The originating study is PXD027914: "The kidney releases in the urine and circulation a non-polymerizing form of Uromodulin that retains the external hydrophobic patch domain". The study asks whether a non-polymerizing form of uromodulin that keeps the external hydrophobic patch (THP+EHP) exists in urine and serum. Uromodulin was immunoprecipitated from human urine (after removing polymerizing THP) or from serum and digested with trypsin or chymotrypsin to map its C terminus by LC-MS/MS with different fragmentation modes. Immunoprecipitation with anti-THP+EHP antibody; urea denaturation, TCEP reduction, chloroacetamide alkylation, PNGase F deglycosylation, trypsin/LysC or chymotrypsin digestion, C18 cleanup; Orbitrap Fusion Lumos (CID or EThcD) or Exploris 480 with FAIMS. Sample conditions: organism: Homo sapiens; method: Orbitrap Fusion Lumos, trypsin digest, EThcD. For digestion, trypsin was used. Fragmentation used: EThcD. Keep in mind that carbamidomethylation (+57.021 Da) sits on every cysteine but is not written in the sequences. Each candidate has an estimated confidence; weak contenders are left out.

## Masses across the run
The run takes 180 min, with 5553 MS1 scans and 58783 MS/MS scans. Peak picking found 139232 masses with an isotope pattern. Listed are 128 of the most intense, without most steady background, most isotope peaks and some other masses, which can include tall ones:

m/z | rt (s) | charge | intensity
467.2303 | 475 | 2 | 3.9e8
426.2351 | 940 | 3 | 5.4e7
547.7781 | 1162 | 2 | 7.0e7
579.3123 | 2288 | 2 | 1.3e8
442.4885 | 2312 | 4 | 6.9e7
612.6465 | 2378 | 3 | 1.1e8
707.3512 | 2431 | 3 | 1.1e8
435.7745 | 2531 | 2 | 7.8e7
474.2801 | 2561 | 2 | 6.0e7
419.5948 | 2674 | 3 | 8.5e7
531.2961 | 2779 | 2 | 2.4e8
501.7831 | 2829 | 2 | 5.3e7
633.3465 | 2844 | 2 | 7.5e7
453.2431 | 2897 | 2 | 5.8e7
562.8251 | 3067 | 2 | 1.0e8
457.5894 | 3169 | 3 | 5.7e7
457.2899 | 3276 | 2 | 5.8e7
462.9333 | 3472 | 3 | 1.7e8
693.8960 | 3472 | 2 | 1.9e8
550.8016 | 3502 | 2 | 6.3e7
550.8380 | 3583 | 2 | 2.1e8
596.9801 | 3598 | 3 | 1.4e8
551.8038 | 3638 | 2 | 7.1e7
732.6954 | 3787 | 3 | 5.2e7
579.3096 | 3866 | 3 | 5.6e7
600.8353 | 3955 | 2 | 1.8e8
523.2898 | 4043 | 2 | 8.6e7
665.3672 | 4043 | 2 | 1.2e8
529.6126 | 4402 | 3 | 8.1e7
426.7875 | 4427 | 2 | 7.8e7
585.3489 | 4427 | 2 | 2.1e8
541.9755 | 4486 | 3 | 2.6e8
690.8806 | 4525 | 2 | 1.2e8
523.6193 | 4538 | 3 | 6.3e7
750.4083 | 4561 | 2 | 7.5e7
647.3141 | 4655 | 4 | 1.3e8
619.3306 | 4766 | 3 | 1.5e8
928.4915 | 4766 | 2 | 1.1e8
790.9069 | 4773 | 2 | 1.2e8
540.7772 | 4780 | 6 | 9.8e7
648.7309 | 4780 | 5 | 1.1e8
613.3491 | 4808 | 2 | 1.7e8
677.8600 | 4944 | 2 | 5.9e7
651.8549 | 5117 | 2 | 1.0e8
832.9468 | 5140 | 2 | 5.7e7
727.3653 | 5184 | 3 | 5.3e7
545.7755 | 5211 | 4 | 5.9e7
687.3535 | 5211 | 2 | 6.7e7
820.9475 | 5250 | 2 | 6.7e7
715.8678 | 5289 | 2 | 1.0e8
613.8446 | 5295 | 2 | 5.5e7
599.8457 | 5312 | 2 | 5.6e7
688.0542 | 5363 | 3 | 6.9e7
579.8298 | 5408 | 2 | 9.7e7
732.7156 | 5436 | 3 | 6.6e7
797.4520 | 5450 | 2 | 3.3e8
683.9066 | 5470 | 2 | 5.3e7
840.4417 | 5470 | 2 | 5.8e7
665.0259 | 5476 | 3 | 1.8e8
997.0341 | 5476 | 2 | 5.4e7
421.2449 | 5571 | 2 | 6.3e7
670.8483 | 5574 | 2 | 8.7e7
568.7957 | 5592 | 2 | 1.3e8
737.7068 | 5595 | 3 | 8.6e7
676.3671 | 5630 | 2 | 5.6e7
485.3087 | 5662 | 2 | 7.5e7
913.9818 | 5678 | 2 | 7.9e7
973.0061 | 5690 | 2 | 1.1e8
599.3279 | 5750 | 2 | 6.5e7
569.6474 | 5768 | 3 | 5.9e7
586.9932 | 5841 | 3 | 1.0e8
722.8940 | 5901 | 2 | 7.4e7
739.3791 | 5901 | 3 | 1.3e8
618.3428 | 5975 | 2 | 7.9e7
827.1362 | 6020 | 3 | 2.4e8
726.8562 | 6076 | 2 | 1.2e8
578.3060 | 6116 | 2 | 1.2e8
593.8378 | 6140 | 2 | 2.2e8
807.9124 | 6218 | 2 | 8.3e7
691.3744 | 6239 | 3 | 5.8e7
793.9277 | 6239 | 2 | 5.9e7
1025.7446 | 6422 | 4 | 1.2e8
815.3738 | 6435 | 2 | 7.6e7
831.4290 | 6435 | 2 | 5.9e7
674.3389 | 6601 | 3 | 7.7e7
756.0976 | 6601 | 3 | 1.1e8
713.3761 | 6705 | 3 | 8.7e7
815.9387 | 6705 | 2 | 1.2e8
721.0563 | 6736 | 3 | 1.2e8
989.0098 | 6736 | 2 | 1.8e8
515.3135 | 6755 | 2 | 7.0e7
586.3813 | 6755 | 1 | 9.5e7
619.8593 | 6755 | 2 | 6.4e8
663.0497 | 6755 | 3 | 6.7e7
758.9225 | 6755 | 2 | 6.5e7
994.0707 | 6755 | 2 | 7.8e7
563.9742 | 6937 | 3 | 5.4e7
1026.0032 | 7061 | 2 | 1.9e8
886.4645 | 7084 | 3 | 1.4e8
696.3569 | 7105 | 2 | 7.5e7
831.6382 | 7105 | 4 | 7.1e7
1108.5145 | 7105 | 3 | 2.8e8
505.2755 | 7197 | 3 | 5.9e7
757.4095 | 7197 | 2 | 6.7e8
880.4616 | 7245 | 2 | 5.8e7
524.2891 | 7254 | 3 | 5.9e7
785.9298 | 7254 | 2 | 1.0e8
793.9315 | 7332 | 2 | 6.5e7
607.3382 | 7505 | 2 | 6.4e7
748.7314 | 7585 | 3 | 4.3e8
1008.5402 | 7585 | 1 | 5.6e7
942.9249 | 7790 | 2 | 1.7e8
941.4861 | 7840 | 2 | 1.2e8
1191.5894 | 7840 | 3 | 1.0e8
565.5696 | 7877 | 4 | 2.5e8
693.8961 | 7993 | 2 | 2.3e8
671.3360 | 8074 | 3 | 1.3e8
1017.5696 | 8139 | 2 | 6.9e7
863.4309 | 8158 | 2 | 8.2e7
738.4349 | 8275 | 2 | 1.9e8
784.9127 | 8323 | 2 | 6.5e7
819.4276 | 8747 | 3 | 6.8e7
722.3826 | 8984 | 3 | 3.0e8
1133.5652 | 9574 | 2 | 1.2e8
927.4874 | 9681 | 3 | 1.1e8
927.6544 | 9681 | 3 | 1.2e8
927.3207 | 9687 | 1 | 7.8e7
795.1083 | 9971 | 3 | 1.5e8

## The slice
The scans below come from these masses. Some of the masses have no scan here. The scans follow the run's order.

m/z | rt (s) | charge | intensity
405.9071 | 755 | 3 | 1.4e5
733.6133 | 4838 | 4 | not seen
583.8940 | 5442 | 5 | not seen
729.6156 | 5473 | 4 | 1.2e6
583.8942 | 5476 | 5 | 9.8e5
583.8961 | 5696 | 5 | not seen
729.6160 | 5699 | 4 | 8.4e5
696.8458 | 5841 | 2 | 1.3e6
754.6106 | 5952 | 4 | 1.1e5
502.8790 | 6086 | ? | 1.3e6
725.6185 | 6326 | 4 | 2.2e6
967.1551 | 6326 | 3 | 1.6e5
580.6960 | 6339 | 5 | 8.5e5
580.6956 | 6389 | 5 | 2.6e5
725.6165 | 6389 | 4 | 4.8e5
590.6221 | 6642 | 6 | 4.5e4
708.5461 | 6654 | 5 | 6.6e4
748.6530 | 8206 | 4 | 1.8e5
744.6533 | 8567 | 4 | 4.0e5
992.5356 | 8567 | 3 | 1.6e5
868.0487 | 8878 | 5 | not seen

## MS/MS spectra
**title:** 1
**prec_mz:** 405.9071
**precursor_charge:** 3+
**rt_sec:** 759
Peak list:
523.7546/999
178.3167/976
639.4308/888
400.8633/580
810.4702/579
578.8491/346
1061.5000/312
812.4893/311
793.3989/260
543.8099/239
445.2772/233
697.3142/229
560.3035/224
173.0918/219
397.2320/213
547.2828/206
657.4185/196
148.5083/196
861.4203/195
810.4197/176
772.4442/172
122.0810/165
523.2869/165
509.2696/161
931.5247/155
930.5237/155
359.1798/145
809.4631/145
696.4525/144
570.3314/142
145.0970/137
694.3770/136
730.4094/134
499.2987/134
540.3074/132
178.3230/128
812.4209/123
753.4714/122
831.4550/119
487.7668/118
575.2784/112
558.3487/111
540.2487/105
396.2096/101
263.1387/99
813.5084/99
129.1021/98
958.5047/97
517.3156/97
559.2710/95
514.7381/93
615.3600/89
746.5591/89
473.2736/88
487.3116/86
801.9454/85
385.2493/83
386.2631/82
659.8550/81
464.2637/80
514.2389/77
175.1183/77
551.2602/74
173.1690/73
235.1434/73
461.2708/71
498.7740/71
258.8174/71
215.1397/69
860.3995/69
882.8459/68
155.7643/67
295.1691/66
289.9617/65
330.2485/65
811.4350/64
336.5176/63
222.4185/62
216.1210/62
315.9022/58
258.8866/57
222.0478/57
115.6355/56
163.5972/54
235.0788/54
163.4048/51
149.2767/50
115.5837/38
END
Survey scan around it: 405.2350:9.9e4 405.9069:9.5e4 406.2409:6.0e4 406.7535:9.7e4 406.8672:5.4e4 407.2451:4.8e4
Top candidate: IKADDVATVRK (confidence 99%)
Fragment ions: y1-18 at 129.1021, b5-18^2 at 263.1387, c3 at 330.2485, z3 at 386.2631, c4 at 445.2772, z4 at 487.3116, y9^2 at 487.7668, z5 at 558.3487, c5 at 560.3035, z6 at 657.4185, c7 at 730.4094, z7 at 772.4442, c8 at 831.4550, c9 at 930.5237, c9 isotope at 931.5247, z9 at 958.5047

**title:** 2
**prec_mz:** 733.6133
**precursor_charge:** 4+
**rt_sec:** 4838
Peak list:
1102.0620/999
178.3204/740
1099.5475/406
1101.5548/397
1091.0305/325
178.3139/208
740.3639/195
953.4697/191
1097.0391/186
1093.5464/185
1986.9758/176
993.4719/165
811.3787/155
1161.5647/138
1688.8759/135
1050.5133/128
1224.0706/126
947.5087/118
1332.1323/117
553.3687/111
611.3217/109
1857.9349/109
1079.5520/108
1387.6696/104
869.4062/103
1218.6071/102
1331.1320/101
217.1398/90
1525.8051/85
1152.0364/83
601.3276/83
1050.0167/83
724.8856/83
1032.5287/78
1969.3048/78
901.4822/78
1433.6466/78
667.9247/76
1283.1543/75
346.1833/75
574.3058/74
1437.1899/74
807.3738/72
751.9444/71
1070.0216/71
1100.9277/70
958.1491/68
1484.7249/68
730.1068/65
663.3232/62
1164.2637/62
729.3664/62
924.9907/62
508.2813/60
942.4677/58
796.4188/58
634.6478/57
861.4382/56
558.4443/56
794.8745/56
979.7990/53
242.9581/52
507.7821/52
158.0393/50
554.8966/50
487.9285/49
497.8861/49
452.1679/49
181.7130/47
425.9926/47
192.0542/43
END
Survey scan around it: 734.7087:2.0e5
Top candidate: GM[+15.9949]YLLEEDTKEAAHHVQLM[+15.9949]GSGTILR (confidence 90%)
Fragment ions: c5 at 611.3217, z13^2 at 724.8856, c6 at 740.3639, c14^2 at 811.3787, c7 at 869.4062, z9 at 947.5087, z25^3 at 953.4697, c17^2 at 993.4719, z19^2 at 1032.5287, c18^2 at 1050.0167, c18^2 isotope at 1050.5133, z20^2 at 1097.0391, c20^2 at 1152.0364, z21^2 at 1161.5647, c22^2 at 1224.0706, c24^2 at 1331.1320, c25^2 at 1387.6696

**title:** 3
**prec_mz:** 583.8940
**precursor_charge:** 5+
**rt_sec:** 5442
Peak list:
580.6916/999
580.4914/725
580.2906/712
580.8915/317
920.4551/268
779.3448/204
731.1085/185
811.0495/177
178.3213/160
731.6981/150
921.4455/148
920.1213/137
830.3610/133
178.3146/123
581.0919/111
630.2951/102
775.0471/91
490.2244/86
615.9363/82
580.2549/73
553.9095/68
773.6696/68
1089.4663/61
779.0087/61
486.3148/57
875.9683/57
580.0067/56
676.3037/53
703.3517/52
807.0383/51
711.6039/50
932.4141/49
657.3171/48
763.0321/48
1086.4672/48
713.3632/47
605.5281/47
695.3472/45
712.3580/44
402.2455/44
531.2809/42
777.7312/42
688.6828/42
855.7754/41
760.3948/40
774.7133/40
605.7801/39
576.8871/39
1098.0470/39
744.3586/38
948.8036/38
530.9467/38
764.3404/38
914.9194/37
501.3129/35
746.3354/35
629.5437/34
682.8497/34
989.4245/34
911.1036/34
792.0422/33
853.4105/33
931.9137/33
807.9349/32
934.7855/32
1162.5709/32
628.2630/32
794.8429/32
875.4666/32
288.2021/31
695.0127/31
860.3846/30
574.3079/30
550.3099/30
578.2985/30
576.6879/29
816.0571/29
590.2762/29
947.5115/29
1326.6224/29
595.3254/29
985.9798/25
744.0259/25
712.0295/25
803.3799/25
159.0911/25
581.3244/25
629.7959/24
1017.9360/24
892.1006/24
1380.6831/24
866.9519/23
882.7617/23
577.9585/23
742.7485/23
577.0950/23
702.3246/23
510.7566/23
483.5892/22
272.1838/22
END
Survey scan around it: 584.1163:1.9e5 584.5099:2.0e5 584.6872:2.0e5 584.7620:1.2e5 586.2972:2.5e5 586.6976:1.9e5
Compared with scan 2, the neutral mass is about 15.99 Da lighter. The peaks in common include that scan's z9. Shifted by that mass, divided by the ion's charge: that scan's c5 to 595.3254, c7 to 853.4105, c14^2 to 803.3799.
Top candidate: GMYLLEEDTKEAAHHVQLM[+15.9949]GSGTILR (confidence 99%)
Fragment ions: z2 at 272.1838, y2 at 288.2021, z13^3 at 483.5892, z4 at 486.3148, z15^3 at 530.9467, z15^3 isotope at 531.2809, b5 at 578.2985, parent-18^5 at 580.2906, parent-17^5 at 580.4914, parent-17^5 isotope at 580.6916, parent-17^5 2nd isotope at 580.8915, parent-17^5 3rd isotope at 581.0919, c5 at 595.3254, c17^3 at 657.3171, z19^3 at 688.6828, c18^3 at 695.0127, c18^3 isotope at 695.3472, z20^3 at 731.6981, c19^3 at 744.0259, c19^3 isotope at 744.3586, z14^2 at 760.3948, c20^3 at 763.0321, z21^3 at 774.7133, z21^3 isotope at 775.0471, c21^3 at 792.0422, c14^2 at 803.3799, c22^3 at 811.0495, c7 at 853.4105, c25^3 at 920.1213, c25^3 isotope at 920.4551, c16^2 at 921.4455, z9 at 947.5115, c11 at 1326.6224

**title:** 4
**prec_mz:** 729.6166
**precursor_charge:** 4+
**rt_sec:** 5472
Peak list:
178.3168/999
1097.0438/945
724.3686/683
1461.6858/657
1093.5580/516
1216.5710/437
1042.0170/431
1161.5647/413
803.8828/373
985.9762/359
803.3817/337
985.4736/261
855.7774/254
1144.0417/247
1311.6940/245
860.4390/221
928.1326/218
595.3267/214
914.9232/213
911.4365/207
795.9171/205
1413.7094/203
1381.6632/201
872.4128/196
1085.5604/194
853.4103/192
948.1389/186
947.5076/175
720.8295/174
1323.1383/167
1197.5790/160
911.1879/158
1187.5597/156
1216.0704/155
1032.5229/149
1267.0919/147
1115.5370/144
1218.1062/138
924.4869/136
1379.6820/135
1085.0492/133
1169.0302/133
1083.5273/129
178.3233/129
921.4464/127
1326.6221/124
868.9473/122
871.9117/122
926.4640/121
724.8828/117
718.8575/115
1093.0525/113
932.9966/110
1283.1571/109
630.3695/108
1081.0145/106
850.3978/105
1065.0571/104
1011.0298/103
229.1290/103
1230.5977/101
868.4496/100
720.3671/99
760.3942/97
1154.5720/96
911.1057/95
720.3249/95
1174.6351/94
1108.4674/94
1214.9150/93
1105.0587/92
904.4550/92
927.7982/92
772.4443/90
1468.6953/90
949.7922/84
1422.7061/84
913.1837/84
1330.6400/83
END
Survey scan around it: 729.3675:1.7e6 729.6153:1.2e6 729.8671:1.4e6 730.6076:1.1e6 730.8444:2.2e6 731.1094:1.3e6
The same neutral mass as scan 3, at another charge. Shared peaks include scan 3's c5, c7, c11, c14^2, c16^2, z9 and z14^2.
Top candidate: GMYLLEEDTKEAAHHVQLM[+15.9949]GSGTILR (confidence 99%)
Fragment ions: c5 at 595.3267, z6 at 630.3695, c6 at 724.3686, z13^2 at 724.8828, z14^2 at 760.3942, z15^2 at 795.9171, c14^2 at 803.3817, c14^2 isotope at 803.8828, c7 at 853.4103, z16^2 at 860.4390, y16^2 at 868.4496, y16^2 isotope at 868.9473, c15^2 at 871.9117, c15^2 isotope at 872.4128, z24^3 at 904.4550, c16^2 at 921.4464, z17^2 at 924.4869, z9 at 947.5076, z25^3 at 948.1389, c17^2 at 985.4736, c17^2 isotope at 985.9762, z19^2 at 1032.5229, c18^2 at 1042.0170, z20^2 at 1097.0438, y20^2 at 1105.0587, c19^2 at 1115.5370, c20^2 at 1144.0417, z21^2 at 1161.5647, z11 at 1174.6351, c21^2 at 1187.5597, c10 at 1197.5790, c22^2 at 1216.0704, c22^2 isotope at 1216.5710, z22^2 at 1218.1062, z12 at 1311.6940, c24^2 at 1323.1383, c11 at 1326.6221, c25^2 at 1379.6820, c13 at 1468.6953

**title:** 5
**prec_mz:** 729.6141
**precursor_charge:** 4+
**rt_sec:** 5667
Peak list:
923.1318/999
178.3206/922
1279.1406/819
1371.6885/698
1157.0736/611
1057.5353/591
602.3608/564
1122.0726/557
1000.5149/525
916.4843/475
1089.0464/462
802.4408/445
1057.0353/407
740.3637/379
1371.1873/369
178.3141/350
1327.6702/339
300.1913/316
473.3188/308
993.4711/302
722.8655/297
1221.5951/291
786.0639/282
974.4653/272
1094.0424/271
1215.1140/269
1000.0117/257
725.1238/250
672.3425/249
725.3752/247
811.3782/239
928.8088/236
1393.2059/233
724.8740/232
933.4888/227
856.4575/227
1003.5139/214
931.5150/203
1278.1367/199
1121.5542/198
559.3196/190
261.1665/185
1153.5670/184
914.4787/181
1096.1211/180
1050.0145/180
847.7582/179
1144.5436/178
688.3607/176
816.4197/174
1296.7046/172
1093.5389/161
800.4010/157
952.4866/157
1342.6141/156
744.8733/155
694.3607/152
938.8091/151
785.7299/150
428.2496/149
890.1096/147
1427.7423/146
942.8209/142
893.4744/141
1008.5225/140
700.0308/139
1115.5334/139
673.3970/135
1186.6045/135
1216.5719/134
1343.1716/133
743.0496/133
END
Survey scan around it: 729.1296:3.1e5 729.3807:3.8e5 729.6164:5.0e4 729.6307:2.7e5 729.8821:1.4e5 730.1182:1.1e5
Relative to scan 2, this peptide measures about 16.00 Da lighter. The peaks in common include scan 2's c6, c14^2, c17^2 and c18^2. Moved by the same mass, divided by the ion's charge: scan 2's z9 to 931.5150, z20^2 to 1089.0464, z21^2 to 1153.5670.
Top candidate: GM[+15.9949]YLLEEDTKEAAHHVQLMGSGTILR (confidence 90%)
Fragment ions: c6 at 740.3637, c14^2 at 811.3782, z17^2 at 916.4843, z9 at 931.5150, c17^2 at 993.4711, c18^2 at 1050.0145, z20^2 at 1089.0464, c19^2 at 1115.5334, z21^2 at 1153.5670, z12+1 at 1296.7046, c11 at 1342.6141

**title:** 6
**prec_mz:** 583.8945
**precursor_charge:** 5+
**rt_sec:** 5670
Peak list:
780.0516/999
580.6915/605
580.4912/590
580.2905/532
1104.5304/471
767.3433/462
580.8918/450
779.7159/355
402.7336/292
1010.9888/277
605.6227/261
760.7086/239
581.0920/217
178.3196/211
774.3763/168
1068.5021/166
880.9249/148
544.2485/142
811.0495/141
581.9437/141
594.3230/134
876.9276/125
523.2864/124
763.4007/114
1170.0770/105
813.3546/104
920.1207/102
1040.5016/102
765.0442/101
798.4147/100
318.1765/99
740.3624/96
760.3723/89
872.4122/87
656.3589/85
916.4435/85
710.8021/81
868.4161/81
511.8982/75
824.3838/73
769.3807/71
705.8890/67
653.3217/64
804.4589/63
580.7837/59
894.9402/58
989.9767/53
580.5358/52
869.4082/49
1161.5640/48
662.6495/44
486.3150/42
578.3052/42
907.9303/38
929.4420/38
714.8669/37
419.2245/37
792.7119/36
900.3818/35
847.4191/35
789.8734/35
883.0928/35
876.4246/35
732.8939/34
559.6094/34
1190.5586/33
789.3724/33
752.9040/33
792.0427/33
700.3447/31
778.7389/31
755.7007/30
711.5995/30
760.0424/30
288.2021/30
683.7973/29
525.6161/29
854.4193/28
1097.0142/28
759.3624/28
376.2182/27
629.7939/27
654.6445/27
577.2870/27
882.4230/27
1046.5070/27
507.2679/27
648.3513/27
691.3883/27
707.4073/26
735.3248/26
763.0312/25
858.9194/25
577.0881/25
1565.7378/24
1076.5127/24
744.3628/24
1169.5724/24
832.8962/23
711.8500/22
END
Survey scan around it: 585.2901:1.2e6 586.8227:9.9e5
The same precursor as scan 3, but 4 min later. A modification may sit on another residue here, which would move the fragments between the two sites. Shared peaks include that scan's c20^3, c21^3, c22^3, c25^3, y2 and z4.
Top candidate: GM[+15.9949]YLLEEDTKEAAHHVQLMGSGTILR (confidence 85%) or GMYLLEEDTKEAAHHVQLM[+15.9949]GSGTILR (confidence 10%)
Fragment ions (first sequence): y2 at 288.2021, z4 at 486.3150, z15^3 at 525.6161, parent-18^5 at 580.2905, parent-17^5 at 580.4912, parent-17^5 isotope at 580.6915, parent-17^5 2nd isotope at 580.8918, parent-17^5 3rd isotope at 581.0920, z12^2 at 648.3513, y12^2 at 656.3589, c17^3 at 662.6495, c18^3 at 700.3447, c6 at 740.3624, c20^3 at 763.0312, z21^3 at 769.3807, c21^3 at 792.0427, c22^3 at 811.0495, c7 at 869.4082, c24^3 at 882.4230, c25^3 at 920.1207, c16^2 at 929.4420

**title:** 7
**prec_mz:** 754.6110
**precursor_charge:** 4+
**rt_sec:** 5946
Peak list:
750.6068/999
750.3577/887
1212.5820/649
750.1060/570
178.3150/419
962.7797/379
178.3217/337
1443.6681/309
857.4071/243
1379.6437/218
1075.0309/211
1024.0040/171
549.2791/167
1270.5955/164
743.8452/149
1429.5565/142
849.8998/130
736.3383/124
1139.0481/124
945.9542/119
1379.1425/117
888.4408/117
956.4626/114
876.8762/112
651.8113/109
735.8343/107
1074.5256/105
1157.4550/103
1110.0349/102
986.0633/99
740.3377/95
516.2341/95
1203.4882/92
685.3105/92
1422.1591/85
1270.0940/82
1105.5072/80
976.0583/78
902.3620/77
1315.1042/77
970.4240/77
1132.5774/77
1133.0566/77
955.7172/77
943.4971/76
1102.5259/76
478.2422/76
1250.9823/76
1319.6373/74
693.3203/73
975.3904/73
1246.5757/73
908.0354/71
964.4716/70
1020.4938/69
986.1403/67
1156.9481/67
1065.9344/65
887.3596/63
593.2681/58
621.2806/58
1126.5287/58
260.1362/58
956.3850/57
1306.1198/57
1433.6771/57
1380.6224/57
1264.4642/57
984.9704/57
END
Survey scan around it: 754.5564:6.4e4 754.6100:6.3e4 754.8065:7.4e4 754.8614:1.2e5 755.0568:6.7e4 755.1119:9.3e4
Top candidate: LEQHMASYAGTINITQDRTEFDAFEK (confidence 99%)
Fragment ions: z2 at 260.1362, z4 at 478.2422, b9^2 at 516.2341, z5 at 593.2681, z10^2 at 621.2806, b12^2 at 651.8113, z11^2 at 685.3105, y11^2 at 693.3203, z12^2 at 735.8343, z12^2 isotope at 736.3383, z6 at 740.3377, y12^2 at 743.8452, parent-18^4 at 750.1060, parent-17^4 at 750.3577, parent-17^4 isotope at 750.6068, y14^2 at 857.4071, c16^2 at 888.4408, c17^2 at 945.9542, z16^2 at 956.4626, c25^3 at 962.7797, y16^2 at 964.4716, z8 at 970.4240, z17^2 at 984.9704, z18^2 at 1020.4938, c18^2 at 1024.0040, c19^2 at 1074.5256, c19^2 isotope at 1075.0309, c10 at 1105.5072, y19^2 at 1110.0349, z9 at 1126.5287, c20^2 at 1139.0481, c21^2 at 1212.5820, z22^2 at 1246.5757, c22^2 at 1270.0940, c22^2 isotope at 1270.5955, z23^2 at 1315.1042, c12 at 1319.6373, c24^2 at 1379.1425, c24^2 isotope at 1379.6437, c13 at 1433.6771, c25^2 at 1443.6681

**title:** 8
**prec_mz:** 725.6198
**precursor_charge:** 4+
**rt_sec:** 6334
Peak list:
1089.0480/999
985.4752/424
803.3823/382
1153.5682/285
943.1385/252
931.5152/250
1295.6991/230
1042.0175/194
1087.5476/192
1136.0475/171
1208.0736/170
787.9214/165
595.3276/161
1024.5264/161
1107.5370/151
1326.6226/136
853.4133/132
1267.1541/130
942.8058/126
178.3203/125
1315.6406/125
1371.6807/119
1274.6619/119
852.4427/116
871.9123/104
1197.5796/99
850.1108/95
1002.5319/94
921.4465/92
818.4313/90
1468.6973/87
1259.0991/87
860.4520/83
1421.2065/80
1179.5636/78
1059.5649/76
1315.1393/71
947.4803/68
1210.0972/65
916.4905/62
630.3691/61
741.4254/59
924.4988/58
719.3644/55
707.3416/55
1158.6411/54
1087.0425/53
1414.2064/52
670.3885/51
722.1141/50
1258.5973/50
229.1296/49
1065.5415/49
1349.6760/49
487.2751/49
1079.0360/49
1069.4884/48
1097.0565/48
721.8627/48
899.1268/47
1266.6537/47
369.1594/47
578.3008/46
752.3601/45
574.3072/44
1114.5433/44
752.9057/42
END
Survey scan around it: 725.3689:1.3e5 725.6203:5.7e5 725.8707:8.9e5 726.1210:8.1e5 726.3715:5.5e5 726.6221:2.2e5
Relative to scan 5, this peptide measures about 15.98 Da lighter. Recurring here: scan 5's z9, z17^2, z20^2 and z21^2. Moved by the same mass, divided by the ion's charge: scan 5's c11 to 1326.6226, c14^2 to 803.3823, c17^2 to 985.4752, c18^2 to 1042.0175, c19^2 to 1107.5370.
Top candidate: GMYLLEEDTKEAAHHVQLMGSGTILR (confidence 99%)
Fragment ions: c3 at 369.1594, b5 at 578.3008, c5 at 595.3276, z6 at 630.3691, b6 at 707.3416, z15^2 at 787.9214, c14^2 at 803.3823, z8 at 818.4313, y23^3 at 850.1108, z16^2 at 852.4427, c7 at 853.4133, y16^2 at 860.4520, c15^2 at 871.9123, z24^3 at 899.1268, z17^2 at 916.4905, c16^2 at 921.4465, y17^2 at 924.4988, z9 at 931.5152, z25^3 at 942.8058, z25^3 isotope at 943.1385, c17^2 at 985.4752, z19^2 at 1024.5264, c18^2 at 1042.0175, z10 at 1059.5649, c9 at 1069.4884, z20^2 at 1089.0480, y20^2 at 1097.0565, c19^2 at 1107.5370, c20^2 at 1136.0475, z21^2 at 1153.5682, z11 at 1158.6411, c21^2 at 1179.5636, c10 at 1197.5796, c22^2 at 1208.0736, c23^2 at 1258.5973, c23^2 isotope at 1259.0991, z23^2 at 1266.6537, z23^2 isotope at 1267.1541, y23^2 at 1274.6619, z12 at 1295.6991, c24^2 at 1315.1393, c24^2 isotope at 1315.6406, c11 at 1326.6226, c25^2 at 1371.6807, c13 at 1468.6973

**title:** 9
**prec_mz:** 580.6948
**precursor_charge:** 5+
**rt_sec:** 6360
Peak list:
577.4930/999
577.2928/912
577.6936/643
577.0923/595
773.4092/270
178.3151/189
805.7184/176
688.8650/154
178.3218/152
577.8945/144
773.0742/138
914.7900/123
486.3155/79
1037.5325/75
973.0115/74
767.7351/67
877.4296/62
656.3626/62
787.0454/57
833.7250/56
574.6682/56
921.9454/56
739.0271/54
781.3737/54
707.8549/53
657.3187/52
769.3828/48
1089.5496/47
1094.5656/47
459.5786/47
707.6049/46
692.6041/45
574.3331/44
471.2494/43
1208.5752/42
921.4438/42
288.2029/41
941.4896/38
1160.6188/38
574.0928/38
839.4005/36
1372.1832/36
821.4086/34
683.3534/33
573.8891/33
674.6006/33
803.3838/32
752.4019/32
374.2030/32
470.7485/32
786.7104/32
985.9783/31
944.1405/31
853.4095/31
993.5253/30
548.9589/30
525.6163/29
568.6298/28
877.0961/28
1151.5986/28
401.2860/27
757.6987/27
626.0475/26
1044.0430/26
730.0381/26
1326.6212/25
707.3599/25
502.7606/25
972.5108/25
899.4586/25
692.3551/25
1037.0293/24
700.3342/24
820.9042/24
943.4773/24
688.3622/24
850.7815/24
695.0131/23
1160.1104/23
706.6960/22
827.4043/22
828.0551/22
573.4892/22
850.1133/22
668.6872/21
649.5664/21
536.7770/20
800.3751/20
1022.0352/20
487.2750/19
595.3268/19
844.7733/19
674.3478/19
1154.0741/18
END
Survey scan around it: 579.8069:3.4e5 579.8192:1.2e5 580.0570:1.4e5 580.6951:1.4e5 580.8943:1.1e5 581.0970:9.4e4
Same neutral mass as scan 8, in a different charge state and at about the same time. Recurring here: scan 8's c5, c7, c11, c14^2, c16^2 and y23^3.
Top candidate: GMYLLEEDTKEAAHHVQLMGSGTILR (confidence 98%)
Fragment ions: y2 at 288.2029, y3 at 401.2860, z4 at 486.3155, z15^3 at 525.6163, z16^3 at 568.6298, parent-18^5 at 577.0923, parent-17^5 at 577.2928, parent-17^5 isotope at 577.4930, parent-17^5 2nd isotope at 577.6936, parent-17^5 3rd isotope at 577.8945, c5 at 595.3268, y12^2 at 656.3626, c17^3 at 657.3187, z19^3 at 683.3534, c18^3 at 695.0131, z14^2 at 752.4019, c20^3 at 757.6987, z21^3 at 769.3828, c21^3 at 786.7104, c21^3 isotope at 787.0454, c14^2 at 803.3838, c22^3 at 805.7184, b23^3 at 833.7250, c23^3 at 839.4005, z23^3 at 844.7733, y23^3 at 850.1133, c7 at 853.4095, c24^3 at 877.0961, c24^3 isotope at 877.4296, c25^3 at 914.7900, c16^2 at 921.4438, c16^2 isotope at 921.9454, c11 at 1326.6212

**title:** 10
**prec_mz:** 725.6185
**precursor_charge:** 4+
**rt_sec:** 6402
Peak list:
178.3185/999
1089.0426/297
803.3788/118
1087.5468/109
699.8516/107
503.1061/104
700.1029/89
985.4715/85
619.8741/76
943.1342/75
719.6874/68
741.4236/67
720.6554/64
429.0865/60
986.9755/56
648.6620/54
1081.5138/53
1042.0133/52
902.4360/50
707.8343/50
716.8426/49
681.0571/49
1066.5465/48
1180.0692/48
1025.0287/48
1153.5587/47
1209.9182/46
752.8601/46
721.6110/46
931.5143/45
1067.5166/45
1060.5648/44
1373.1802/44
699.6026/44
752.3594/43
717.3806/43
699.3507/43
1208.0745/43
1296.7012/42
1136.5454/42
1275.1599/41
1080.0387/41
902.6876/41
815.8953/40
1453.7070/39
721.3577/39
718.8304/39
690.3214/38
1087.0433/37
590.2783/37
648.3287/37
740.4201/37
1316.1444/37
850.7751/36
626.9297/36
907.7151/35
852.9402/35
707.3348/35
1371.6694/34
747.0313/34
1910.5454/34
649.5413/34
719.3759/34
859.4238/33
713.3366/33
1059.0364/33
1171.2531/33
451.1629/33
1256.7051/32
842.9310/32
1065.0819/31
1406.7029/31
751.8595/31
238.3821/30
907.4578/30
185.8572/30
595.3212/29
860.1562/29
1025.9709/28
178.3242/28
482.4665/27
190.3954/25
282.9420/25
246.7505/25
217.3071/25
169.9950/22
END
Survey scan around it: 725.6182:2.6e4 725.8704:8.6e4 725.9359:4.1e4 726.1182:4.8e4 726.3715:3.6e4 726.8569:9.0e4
The same precursor as scan 8. Shared peaks include that scan's c14^2, c17^2, c18^2, c22^2, c25^2, z9, z20^2 and z21^2.
Top candidate: GMYLLEEDTKEAAHHVQLMGSGTILR (confidence 90%)
Fragment ions: c5 at 595.3212, b6 at 707.3348, parent-17^4 at 721.3577, parent-17^4 isotope at 721.6110, c14^2 at 803.3788, z9 at 931.5143, c17^2 at 985.4715, c18^2 at 1042.0133, z20^2 at 1089.0426, z21^2 at 1153.5587, c22^2 at 1208.0745, z12+1 at 1296.7012, c25^2 at 1371.6694

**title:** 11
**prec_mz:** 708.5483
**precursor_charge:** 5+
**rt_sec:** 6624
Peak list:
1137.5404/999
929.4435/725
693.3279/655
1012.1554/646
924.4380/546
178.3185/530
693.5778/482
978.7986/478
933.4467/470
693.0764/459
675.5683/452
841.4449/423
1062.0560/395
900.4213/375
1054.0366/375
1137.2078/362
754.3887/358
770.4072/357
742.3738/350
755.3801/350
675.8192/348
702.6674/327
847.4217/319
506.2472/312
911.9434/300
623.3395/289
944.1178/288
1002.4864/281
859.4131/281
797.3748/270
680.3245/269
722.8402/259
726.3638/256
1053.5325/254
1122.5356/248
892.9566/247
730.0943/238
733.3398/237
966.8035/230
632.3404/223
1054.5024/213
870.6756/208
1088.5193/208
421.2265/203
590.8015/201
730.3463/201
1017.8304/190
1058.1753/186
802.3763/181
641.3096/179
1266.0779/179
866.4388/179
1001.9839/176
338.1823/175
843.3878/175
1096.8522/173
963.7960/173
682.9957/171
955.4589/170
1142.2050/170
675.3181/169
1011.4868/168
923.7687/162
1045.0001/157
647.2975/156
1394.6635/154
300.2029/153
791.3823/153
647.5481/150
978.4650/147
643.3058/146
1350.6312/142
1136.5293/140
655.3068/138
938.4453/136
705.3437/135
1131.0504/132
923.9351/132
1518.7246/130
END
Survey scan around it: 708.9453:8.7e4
Top candidate: VHDHHVSITHDGVEIESHDVEDPLAFVETFK (confidence 90%)
Fragment ions: y7^2 at 421.2265, c4 at 506.2472, c10^2 at 590.8015, y5 at 623.3395, c5 at 643.3058, c18^3 at 682.9957, c13^2 at 726.3638, c6 at 742.3738, z6 at 754.3887, y13^2 at 755.3801, y6 at 770.4072, c21^3 at 797.3748, y7 at 841.4449, c15^2 at 847.4217, z15^2 at 859.4131, c16^2 at 911.9434, b25^3 at 923.7687, z16^2 at 923.9351, c25^3 at 929.4435, z25^3 at 933.4467, c17^2 at 955.4589, c26^3 at 978.4650, c26^3 isotope at 978.7986, c27^3 at 1011.4868, z27^3 at 1012.1554, z18^2 at 1045.0001, c28^3 at 1054.5024, y20^2 at 1131.0504, c30^3 at 1137.2078, c30^3 isotope at 1137.5404

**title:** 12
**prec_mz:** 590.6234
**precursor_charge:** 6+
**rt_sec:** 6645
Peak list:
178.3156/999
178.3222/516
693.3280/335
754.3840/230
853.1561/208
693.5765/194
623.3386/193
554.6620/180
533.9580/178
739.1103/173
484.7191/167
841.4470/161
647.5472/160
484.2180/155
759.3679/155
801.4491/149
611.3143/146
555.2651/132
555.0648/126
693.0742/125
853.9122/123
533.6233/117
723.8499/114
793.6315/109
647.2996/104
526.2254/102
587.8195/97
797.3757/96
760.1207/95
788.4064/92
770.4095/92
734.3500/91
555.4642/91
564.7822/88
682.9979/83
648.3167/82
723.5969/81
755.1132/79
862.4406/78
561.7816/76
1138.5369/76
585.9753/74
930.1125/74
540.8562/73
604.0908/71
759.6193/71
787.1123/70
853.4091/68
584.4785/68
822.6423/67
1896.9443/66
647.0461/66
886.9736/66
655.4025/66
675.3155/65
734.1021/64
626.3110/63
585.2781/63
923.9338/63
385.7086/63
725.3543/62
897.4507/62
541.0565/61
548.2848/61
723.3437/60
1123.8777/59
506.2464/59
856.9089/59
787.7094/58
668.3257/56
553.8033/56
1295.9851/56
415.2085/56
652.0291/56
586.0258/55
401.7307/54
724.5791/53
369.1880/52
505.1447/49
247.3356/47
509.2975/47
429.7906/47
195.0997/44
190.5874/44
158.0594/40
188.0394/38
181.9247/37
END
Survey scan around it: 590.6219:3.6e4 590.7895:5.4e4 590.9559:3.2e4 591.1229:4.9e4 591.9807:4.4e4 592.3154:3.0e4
Same neutral mass as scan 11, at another charge and at about the same time. Recurring here: scan 11's c4, c18^3, c21^3, y5, y6, y7, z6 and z16^2.
Top candidate: VHDHHVSITHDGVEIESHDVEDPLAFVETFK (confidence 90%)
Fragment ions: c3 at 369.1880, y6^2 at 385.7086, c7^2 at 415.2085, c4 at 506.2464, y5 at 623.3386, c18^3 at 682.9979, b6 at 725.3543, z6 at 754.3840, y6 at 770.4095, c21^3 at 797.3757, y7 at 841.4470, z16^2 at 923.9338

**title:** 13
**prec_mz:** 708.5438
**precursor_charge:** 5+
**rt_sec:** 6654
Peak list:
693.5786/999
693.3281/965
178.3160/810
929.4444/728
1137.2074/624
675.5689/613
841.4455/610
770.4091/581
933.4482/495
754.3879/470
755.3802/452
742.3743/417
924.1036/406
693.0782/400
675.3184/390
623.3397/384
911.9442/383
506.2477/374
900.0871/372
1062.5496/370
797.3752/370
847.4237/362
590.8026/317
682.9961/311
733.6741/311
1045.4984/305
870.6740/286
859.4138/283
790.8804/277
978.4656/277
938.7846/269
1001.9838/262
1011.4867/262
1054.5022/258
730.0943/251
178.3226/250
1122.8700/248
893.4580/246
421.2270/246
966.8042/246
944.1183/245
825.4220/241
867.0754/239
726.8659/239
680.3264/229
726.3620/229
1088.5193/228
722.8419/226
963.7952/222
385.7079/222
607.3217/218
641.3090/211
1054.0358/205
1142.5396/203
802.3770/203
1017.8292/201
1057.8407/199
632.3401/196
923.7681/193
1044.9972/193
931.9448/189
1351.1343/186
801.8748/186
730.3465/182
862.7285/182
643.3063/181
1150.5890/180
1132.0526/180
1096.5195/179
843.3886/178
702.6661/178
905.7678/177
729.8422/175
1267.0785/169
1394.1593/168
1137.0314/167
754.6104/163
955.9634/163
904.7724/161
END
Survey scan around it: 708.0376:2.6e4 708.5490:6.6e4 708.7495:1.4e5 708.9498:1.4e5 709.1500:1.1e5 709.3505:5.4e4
Same neutral mass as scan 12, in a different charge state and at about the same time. Shared peaks include that scan's c4, c18^3, c21^3, y5, y6, y6^2, y7 and z6.
Top candidate: VHDHHVSITHDGVEIESHDVEDPLAFVETFK (confidence 99%)
Fragment ions: y6^2 at 385.7079, y7^2 at 421.2270, c4 at 506.2477, c10^2 at 590.8026, z5 at 607.3217, y5 at 623.3397, c5 at 643.3063, c18^3 at 682.9961, c13^2 at 726.3620, c13^2 isotope at 726.8659, c6 at 742.3743, z6 at 754.3879, y13^2 at 755.3802, y6 at 770.4091, c14^2 at 790.8804, c21^3 at 797.3752, z7 at 825.4220, y7 at 841.4455, c15^2 at 847.4237, z15^2 at 859.4138, b24^3 at 900.0871, c24^3 at 905.7678, c16^2 at 911.9442, b25^3 at 923.7681, b25^3 isotope at 924.1036, c25^3 at 929.4444, y16^2 at 931.9448, z25^3 at 933.4482, y25^3 at 938.7846, c26^3 at 978.4656, c27^3 at 1011.4867, z18^2 at 1044.9972, z18^2 isotope at 1045.4984, c28^3 at 1054.5022, z28^3 at 1057.8407, c30^3 at 1137.2074, z10 at 1150.5890

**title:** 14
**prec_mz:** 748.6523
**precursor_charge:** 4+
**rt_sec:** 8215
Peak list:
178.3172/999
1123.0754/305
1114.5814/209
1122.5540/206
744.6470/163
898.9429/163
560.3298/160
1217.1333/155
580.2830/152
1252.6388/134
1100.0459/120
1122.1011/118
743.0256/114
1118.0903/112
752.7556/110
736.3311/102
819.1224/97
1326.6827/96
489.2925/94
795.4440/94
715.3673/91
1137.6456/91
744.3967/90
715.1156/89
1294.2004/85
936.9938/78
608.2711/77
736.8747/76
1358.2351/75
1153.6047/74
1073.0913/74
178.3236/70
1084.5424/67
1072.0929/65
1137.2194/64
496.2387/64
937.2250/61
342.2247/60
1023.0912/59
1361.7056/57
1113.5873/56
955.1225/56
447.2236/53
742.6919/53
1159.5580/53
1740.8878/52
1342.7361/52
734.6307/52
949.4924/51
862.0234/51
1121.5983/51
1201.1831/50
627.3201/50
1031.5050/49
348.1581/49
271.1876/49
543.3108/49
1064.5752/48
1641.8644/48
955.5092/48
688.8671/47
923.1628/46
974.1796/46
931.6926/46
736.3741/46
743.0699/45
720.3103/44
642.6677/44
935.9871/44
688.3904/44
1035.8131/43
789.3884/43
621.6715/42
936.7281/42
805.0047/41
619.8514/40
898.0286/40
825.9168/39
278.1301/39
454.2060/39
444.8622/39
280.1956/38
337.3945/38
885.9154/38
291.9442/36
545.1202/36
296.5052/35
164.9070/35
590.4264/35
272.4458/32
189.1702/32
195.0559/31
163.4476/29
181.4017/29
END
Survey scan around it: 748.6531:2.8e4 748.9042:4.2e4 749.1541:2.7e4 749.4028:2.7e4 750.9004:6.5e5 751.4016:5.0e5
Top candidate: RPAFAQAQLLAALQIIQHGDIQADQM[+15.9949]K (confidence 99%)
Fragment ions: c2 at 271.1876, z2 at 278.1301, c3 at 342.2247, c4 at 489.2925, c5 at 560.3298, y5 at 608.2711, b12^2 at 619.8514, z17^3 at 627.3201, c6 at 688.3904, z6 at 720.3103, y6 at 736.3311, parent-17^4 at 744.3967, parent-17^4 isotope at 744.6470, b21^3 at 752.7556, b22^3 at 795.4440, b23^3 at 819.1224, c16^2 at 862.0234, c19^2 at 1023.0912, b20^2 at 1072.0929, c22^2 at 1201.1831, z22^2 at 1217.1333, c24^2 at 1294.2004, c25^2 at 1358.2351, z25^2 at 1361.7056

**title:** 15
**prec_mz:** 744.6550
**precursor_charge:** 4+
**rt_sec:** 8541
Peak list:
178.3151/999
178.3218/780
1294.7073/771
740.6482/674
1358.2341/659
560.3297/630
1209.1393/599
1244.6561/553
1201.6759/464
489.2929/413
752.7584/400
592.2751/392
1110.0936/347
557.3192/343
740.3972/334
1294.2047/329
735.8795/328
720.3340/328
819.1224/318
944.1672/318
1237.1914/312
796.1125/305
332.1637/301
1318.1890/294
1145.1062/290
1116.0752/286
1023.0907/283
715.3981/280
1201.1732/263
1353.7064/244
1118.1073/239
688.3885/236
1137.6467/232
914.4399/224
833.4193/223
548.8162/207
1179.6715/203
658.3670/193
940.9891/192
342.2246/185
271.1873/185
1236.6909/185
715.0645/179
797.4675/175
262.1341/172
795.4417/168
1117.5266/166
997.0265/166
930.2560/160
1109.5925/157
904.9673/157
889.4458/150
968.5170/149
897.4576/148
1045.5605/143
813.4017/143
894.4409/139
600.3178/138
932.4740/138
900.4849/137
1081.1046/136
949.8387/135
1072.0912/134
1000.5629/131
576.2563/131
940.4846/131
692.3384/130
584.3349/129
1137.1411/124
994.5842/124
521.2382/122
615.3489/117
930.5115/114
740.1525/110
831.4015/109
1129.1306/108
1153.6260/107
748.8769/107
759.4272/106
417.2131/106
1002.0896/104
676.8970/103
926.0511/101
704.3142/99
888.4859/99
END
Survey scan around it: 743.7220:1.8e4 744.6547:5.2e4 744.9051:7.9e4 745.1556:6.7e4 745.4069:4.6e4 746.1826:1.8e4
Compared with scan 14, this peptide measures about 15.99 Da lighter. The peaks in common include that scan's c3, c4, c5, c6, c19^2, c22^2, c24^2 and c25^2. Shifted by that mass, divided by the ion's charge: that scan's y5 to 592.2751, y6 to 720.3340, z2 to 262.1341, z6 to 704.3142, z22^2 to 1209.1393.
Top candidate: RPAFAQAQLLAALQIIQHGDIQADQMK (confidence 99%)
Fragment ions: z2 at 262.1341, c2 at 271.1873, c3 at 342.2246, y7^2 at 417.2131, c4 at 489.2929, y4 at 521.2382, b10^2 at 548.8162, c5 at 560.3297, z5 at 576.2563, b11^2 at 584.3349, y5 at 592.2751, c6 at 688.3885, y12^2 at 692.3384, z6 at 704.3142, b20^3 at 715.0645, b20^3 isotope at 715.3981, y6 at 720.3340, parent-18^4 at 740.1525, parent-17^4 at 740.3972, parent-17^4 isotope at 740.6482, y13^2 at 748.8769, b21^3 at 752.7584, c7 at 759.4272, b22^3 at 795.4417, b23^3 at 819.1224, y7 at 833.4193, y16^2 at 904.9673, c17^2 at 926.0511, z17^2 at 932.4740, y17^2 at 940.4846, y17^2 isotope at 940.9891, c18^2 at 994.5842, y18^2 at 997.0265, c9 at 1000.5629, c19^2 at 1023.0907, z19^2 at 1045.5605, b20^2 at 1072.0912, z20^2 at 1109.5925, z20^2 isotope at 1110.0936, c21^2 at 1137.1411, c21^2 isotope at 1137.6467, z21^2 at 1145.1062, c22^2 at 1201.1732, c22^2 isotope at 1201.6759, z22^2 at 1209.1393, c23^2 at 1236.6909, c23^2 isotope at 1237.1914, z23^2 at 1244.6561, c24^2 at 1294.2047, c24^2 isotope at 1294.7073, z24^2 at 1318.1890, z25^2 at 1353.7064, c25^2 at 1358.2341

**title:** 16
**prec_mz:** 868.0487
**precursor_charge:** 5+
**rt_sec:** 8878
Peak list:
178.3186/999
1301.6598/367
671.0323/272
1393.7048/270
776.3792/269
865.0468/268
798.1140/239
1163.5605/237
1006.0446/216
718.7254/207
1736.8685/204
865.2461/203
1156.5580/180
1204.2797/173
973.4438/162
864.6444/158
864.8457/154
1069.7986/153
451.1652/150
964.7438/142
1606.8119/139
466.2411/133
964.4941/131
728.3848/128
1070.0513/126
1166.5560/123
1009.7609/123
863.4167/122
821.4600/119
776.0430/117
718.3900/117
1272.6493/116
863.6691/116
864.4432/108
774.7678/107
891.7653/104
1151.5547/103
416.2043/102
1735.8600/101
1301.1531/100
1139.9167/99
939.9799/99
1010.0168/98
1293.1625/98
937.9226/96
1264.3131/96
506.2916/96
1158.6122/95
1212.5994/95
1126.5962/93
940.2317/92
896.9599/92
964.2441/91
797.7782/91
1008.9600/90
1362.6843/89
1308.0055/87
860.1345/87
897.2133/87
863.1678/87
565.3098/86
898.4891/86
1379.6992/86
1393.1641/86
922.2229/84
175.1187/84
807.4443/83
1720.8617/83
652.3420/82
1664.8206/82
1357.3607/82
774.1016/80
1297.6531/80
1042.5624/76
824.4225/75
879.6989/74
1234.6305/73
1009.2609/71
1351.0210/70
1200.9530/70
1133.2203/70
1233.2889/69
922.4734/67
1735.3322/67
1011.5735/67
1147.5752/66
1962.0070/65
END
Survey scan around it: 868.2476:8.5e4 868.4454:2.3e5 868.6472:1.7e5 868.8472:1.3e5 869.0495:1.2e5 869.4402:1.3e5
Top candidate: NHFKPSAVLDKPYVMLGIPLVAADTDEQADYLATSVYQR (confidence 90%)
Fragment ions: y1 at 175.1187, c3 at 416.2043, y3 at 466.2411, c9^2 at 506.2916, y4 at 565.3098, y5 at 652.3420, b18^3 at 671.0323, c6 at 728.3848, b21^3 at 774.1016, b22^3 at 797.7782, b22^3 isotope at 798.1140, c14^2 at 807.4443, b23^3 at 821.4600, y7 at 824.4225, b15^2 at 864.4432, parent-17^5 at 864.6444, parent-17^5 isotope at 864.8457, parent-17^5 2nd isotope at 865.0468, parent-17^5 3rd isotope at 865.2461, c8 at 898.4891, y16^2 at 937.9226, y17^2 at 973.4438, b18^2 at 1006.0446, y18^2 at 1008.9600, c9 at 1011.5735, c10 at 1126.5962, y21^2 at 1163.5605, c33^3 at 1200.9530, c34^3 at 1234.6305, z36^3 at 1308.0055, c37^3 at 1351.0210, c38^3 at 1393.7048

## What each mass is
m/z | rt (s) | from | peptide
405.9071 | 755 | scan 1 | IKADDVATVRK
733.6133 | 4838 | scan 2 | GM[+15.9949]YLLEEDTKEAAHHVQLM[+15.9949]GSGTILR
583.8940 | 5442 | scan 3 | GMYLLEEDTKEAAHHVQLM[+15.9949]GSGTILR
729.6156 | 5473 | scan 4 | GMYLLEEDTKEAAHHVQLM[+15.9949]GSGTILR
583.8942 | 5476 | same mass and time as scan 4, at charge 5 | GMYLLEEDTKEAAHHVQLM[+15.9949]GSGTILR
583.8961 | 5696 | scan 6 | GM[+15.9949]YLLEEDTKEAAHHVQLMGSGTILR (site uncertain)
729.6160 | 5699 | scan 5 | GM[+15.9949]YLLEEDTKEAAHHVQLMGSGTILR
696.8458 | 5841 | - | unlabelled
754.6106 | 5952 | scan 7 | LEQHMASYAGTINITQDRTEFDAFEK
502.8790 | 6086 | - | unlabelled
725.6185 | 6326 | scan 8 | GMYLLEEDTKEAAHHVQLMGSGTILR
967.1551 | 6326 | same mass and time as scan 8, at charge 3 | GMYLLEEDTKEAAHHVQLMGSGTILR
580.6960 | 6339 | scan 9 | GMYLLEEDTKEAAHHVQLMGSGTILR
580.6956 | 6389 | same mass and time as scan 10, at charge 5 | GMYLLEEDTKEAAHHVQLMGSGTILR
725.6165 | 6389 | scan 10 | GMYLLEEDTKEAAHHVQLMGSGTILR
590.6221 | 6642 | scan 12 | VHDHHVSITHDGVEIESHDVEDPLAFVETFK
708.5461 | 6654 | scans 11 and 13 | VHDHHVSITHDGVEIESHDVEDPLAFVETFK
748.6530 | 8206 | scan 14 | RPAFAQAQLLAALQIIQHGDIQADQM[+15.9949]K
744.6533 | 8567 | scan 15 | RPAFAQAQLLAALQIIQHGDIQADQMK
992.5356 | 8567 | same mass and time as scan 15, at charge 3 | RPAFAQAQLLAALQIIQHGDIQADQMK
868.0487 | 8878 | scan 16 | NHFKPSAVLDKPYVMLGIPLVAADTDEQADYLATSVYQR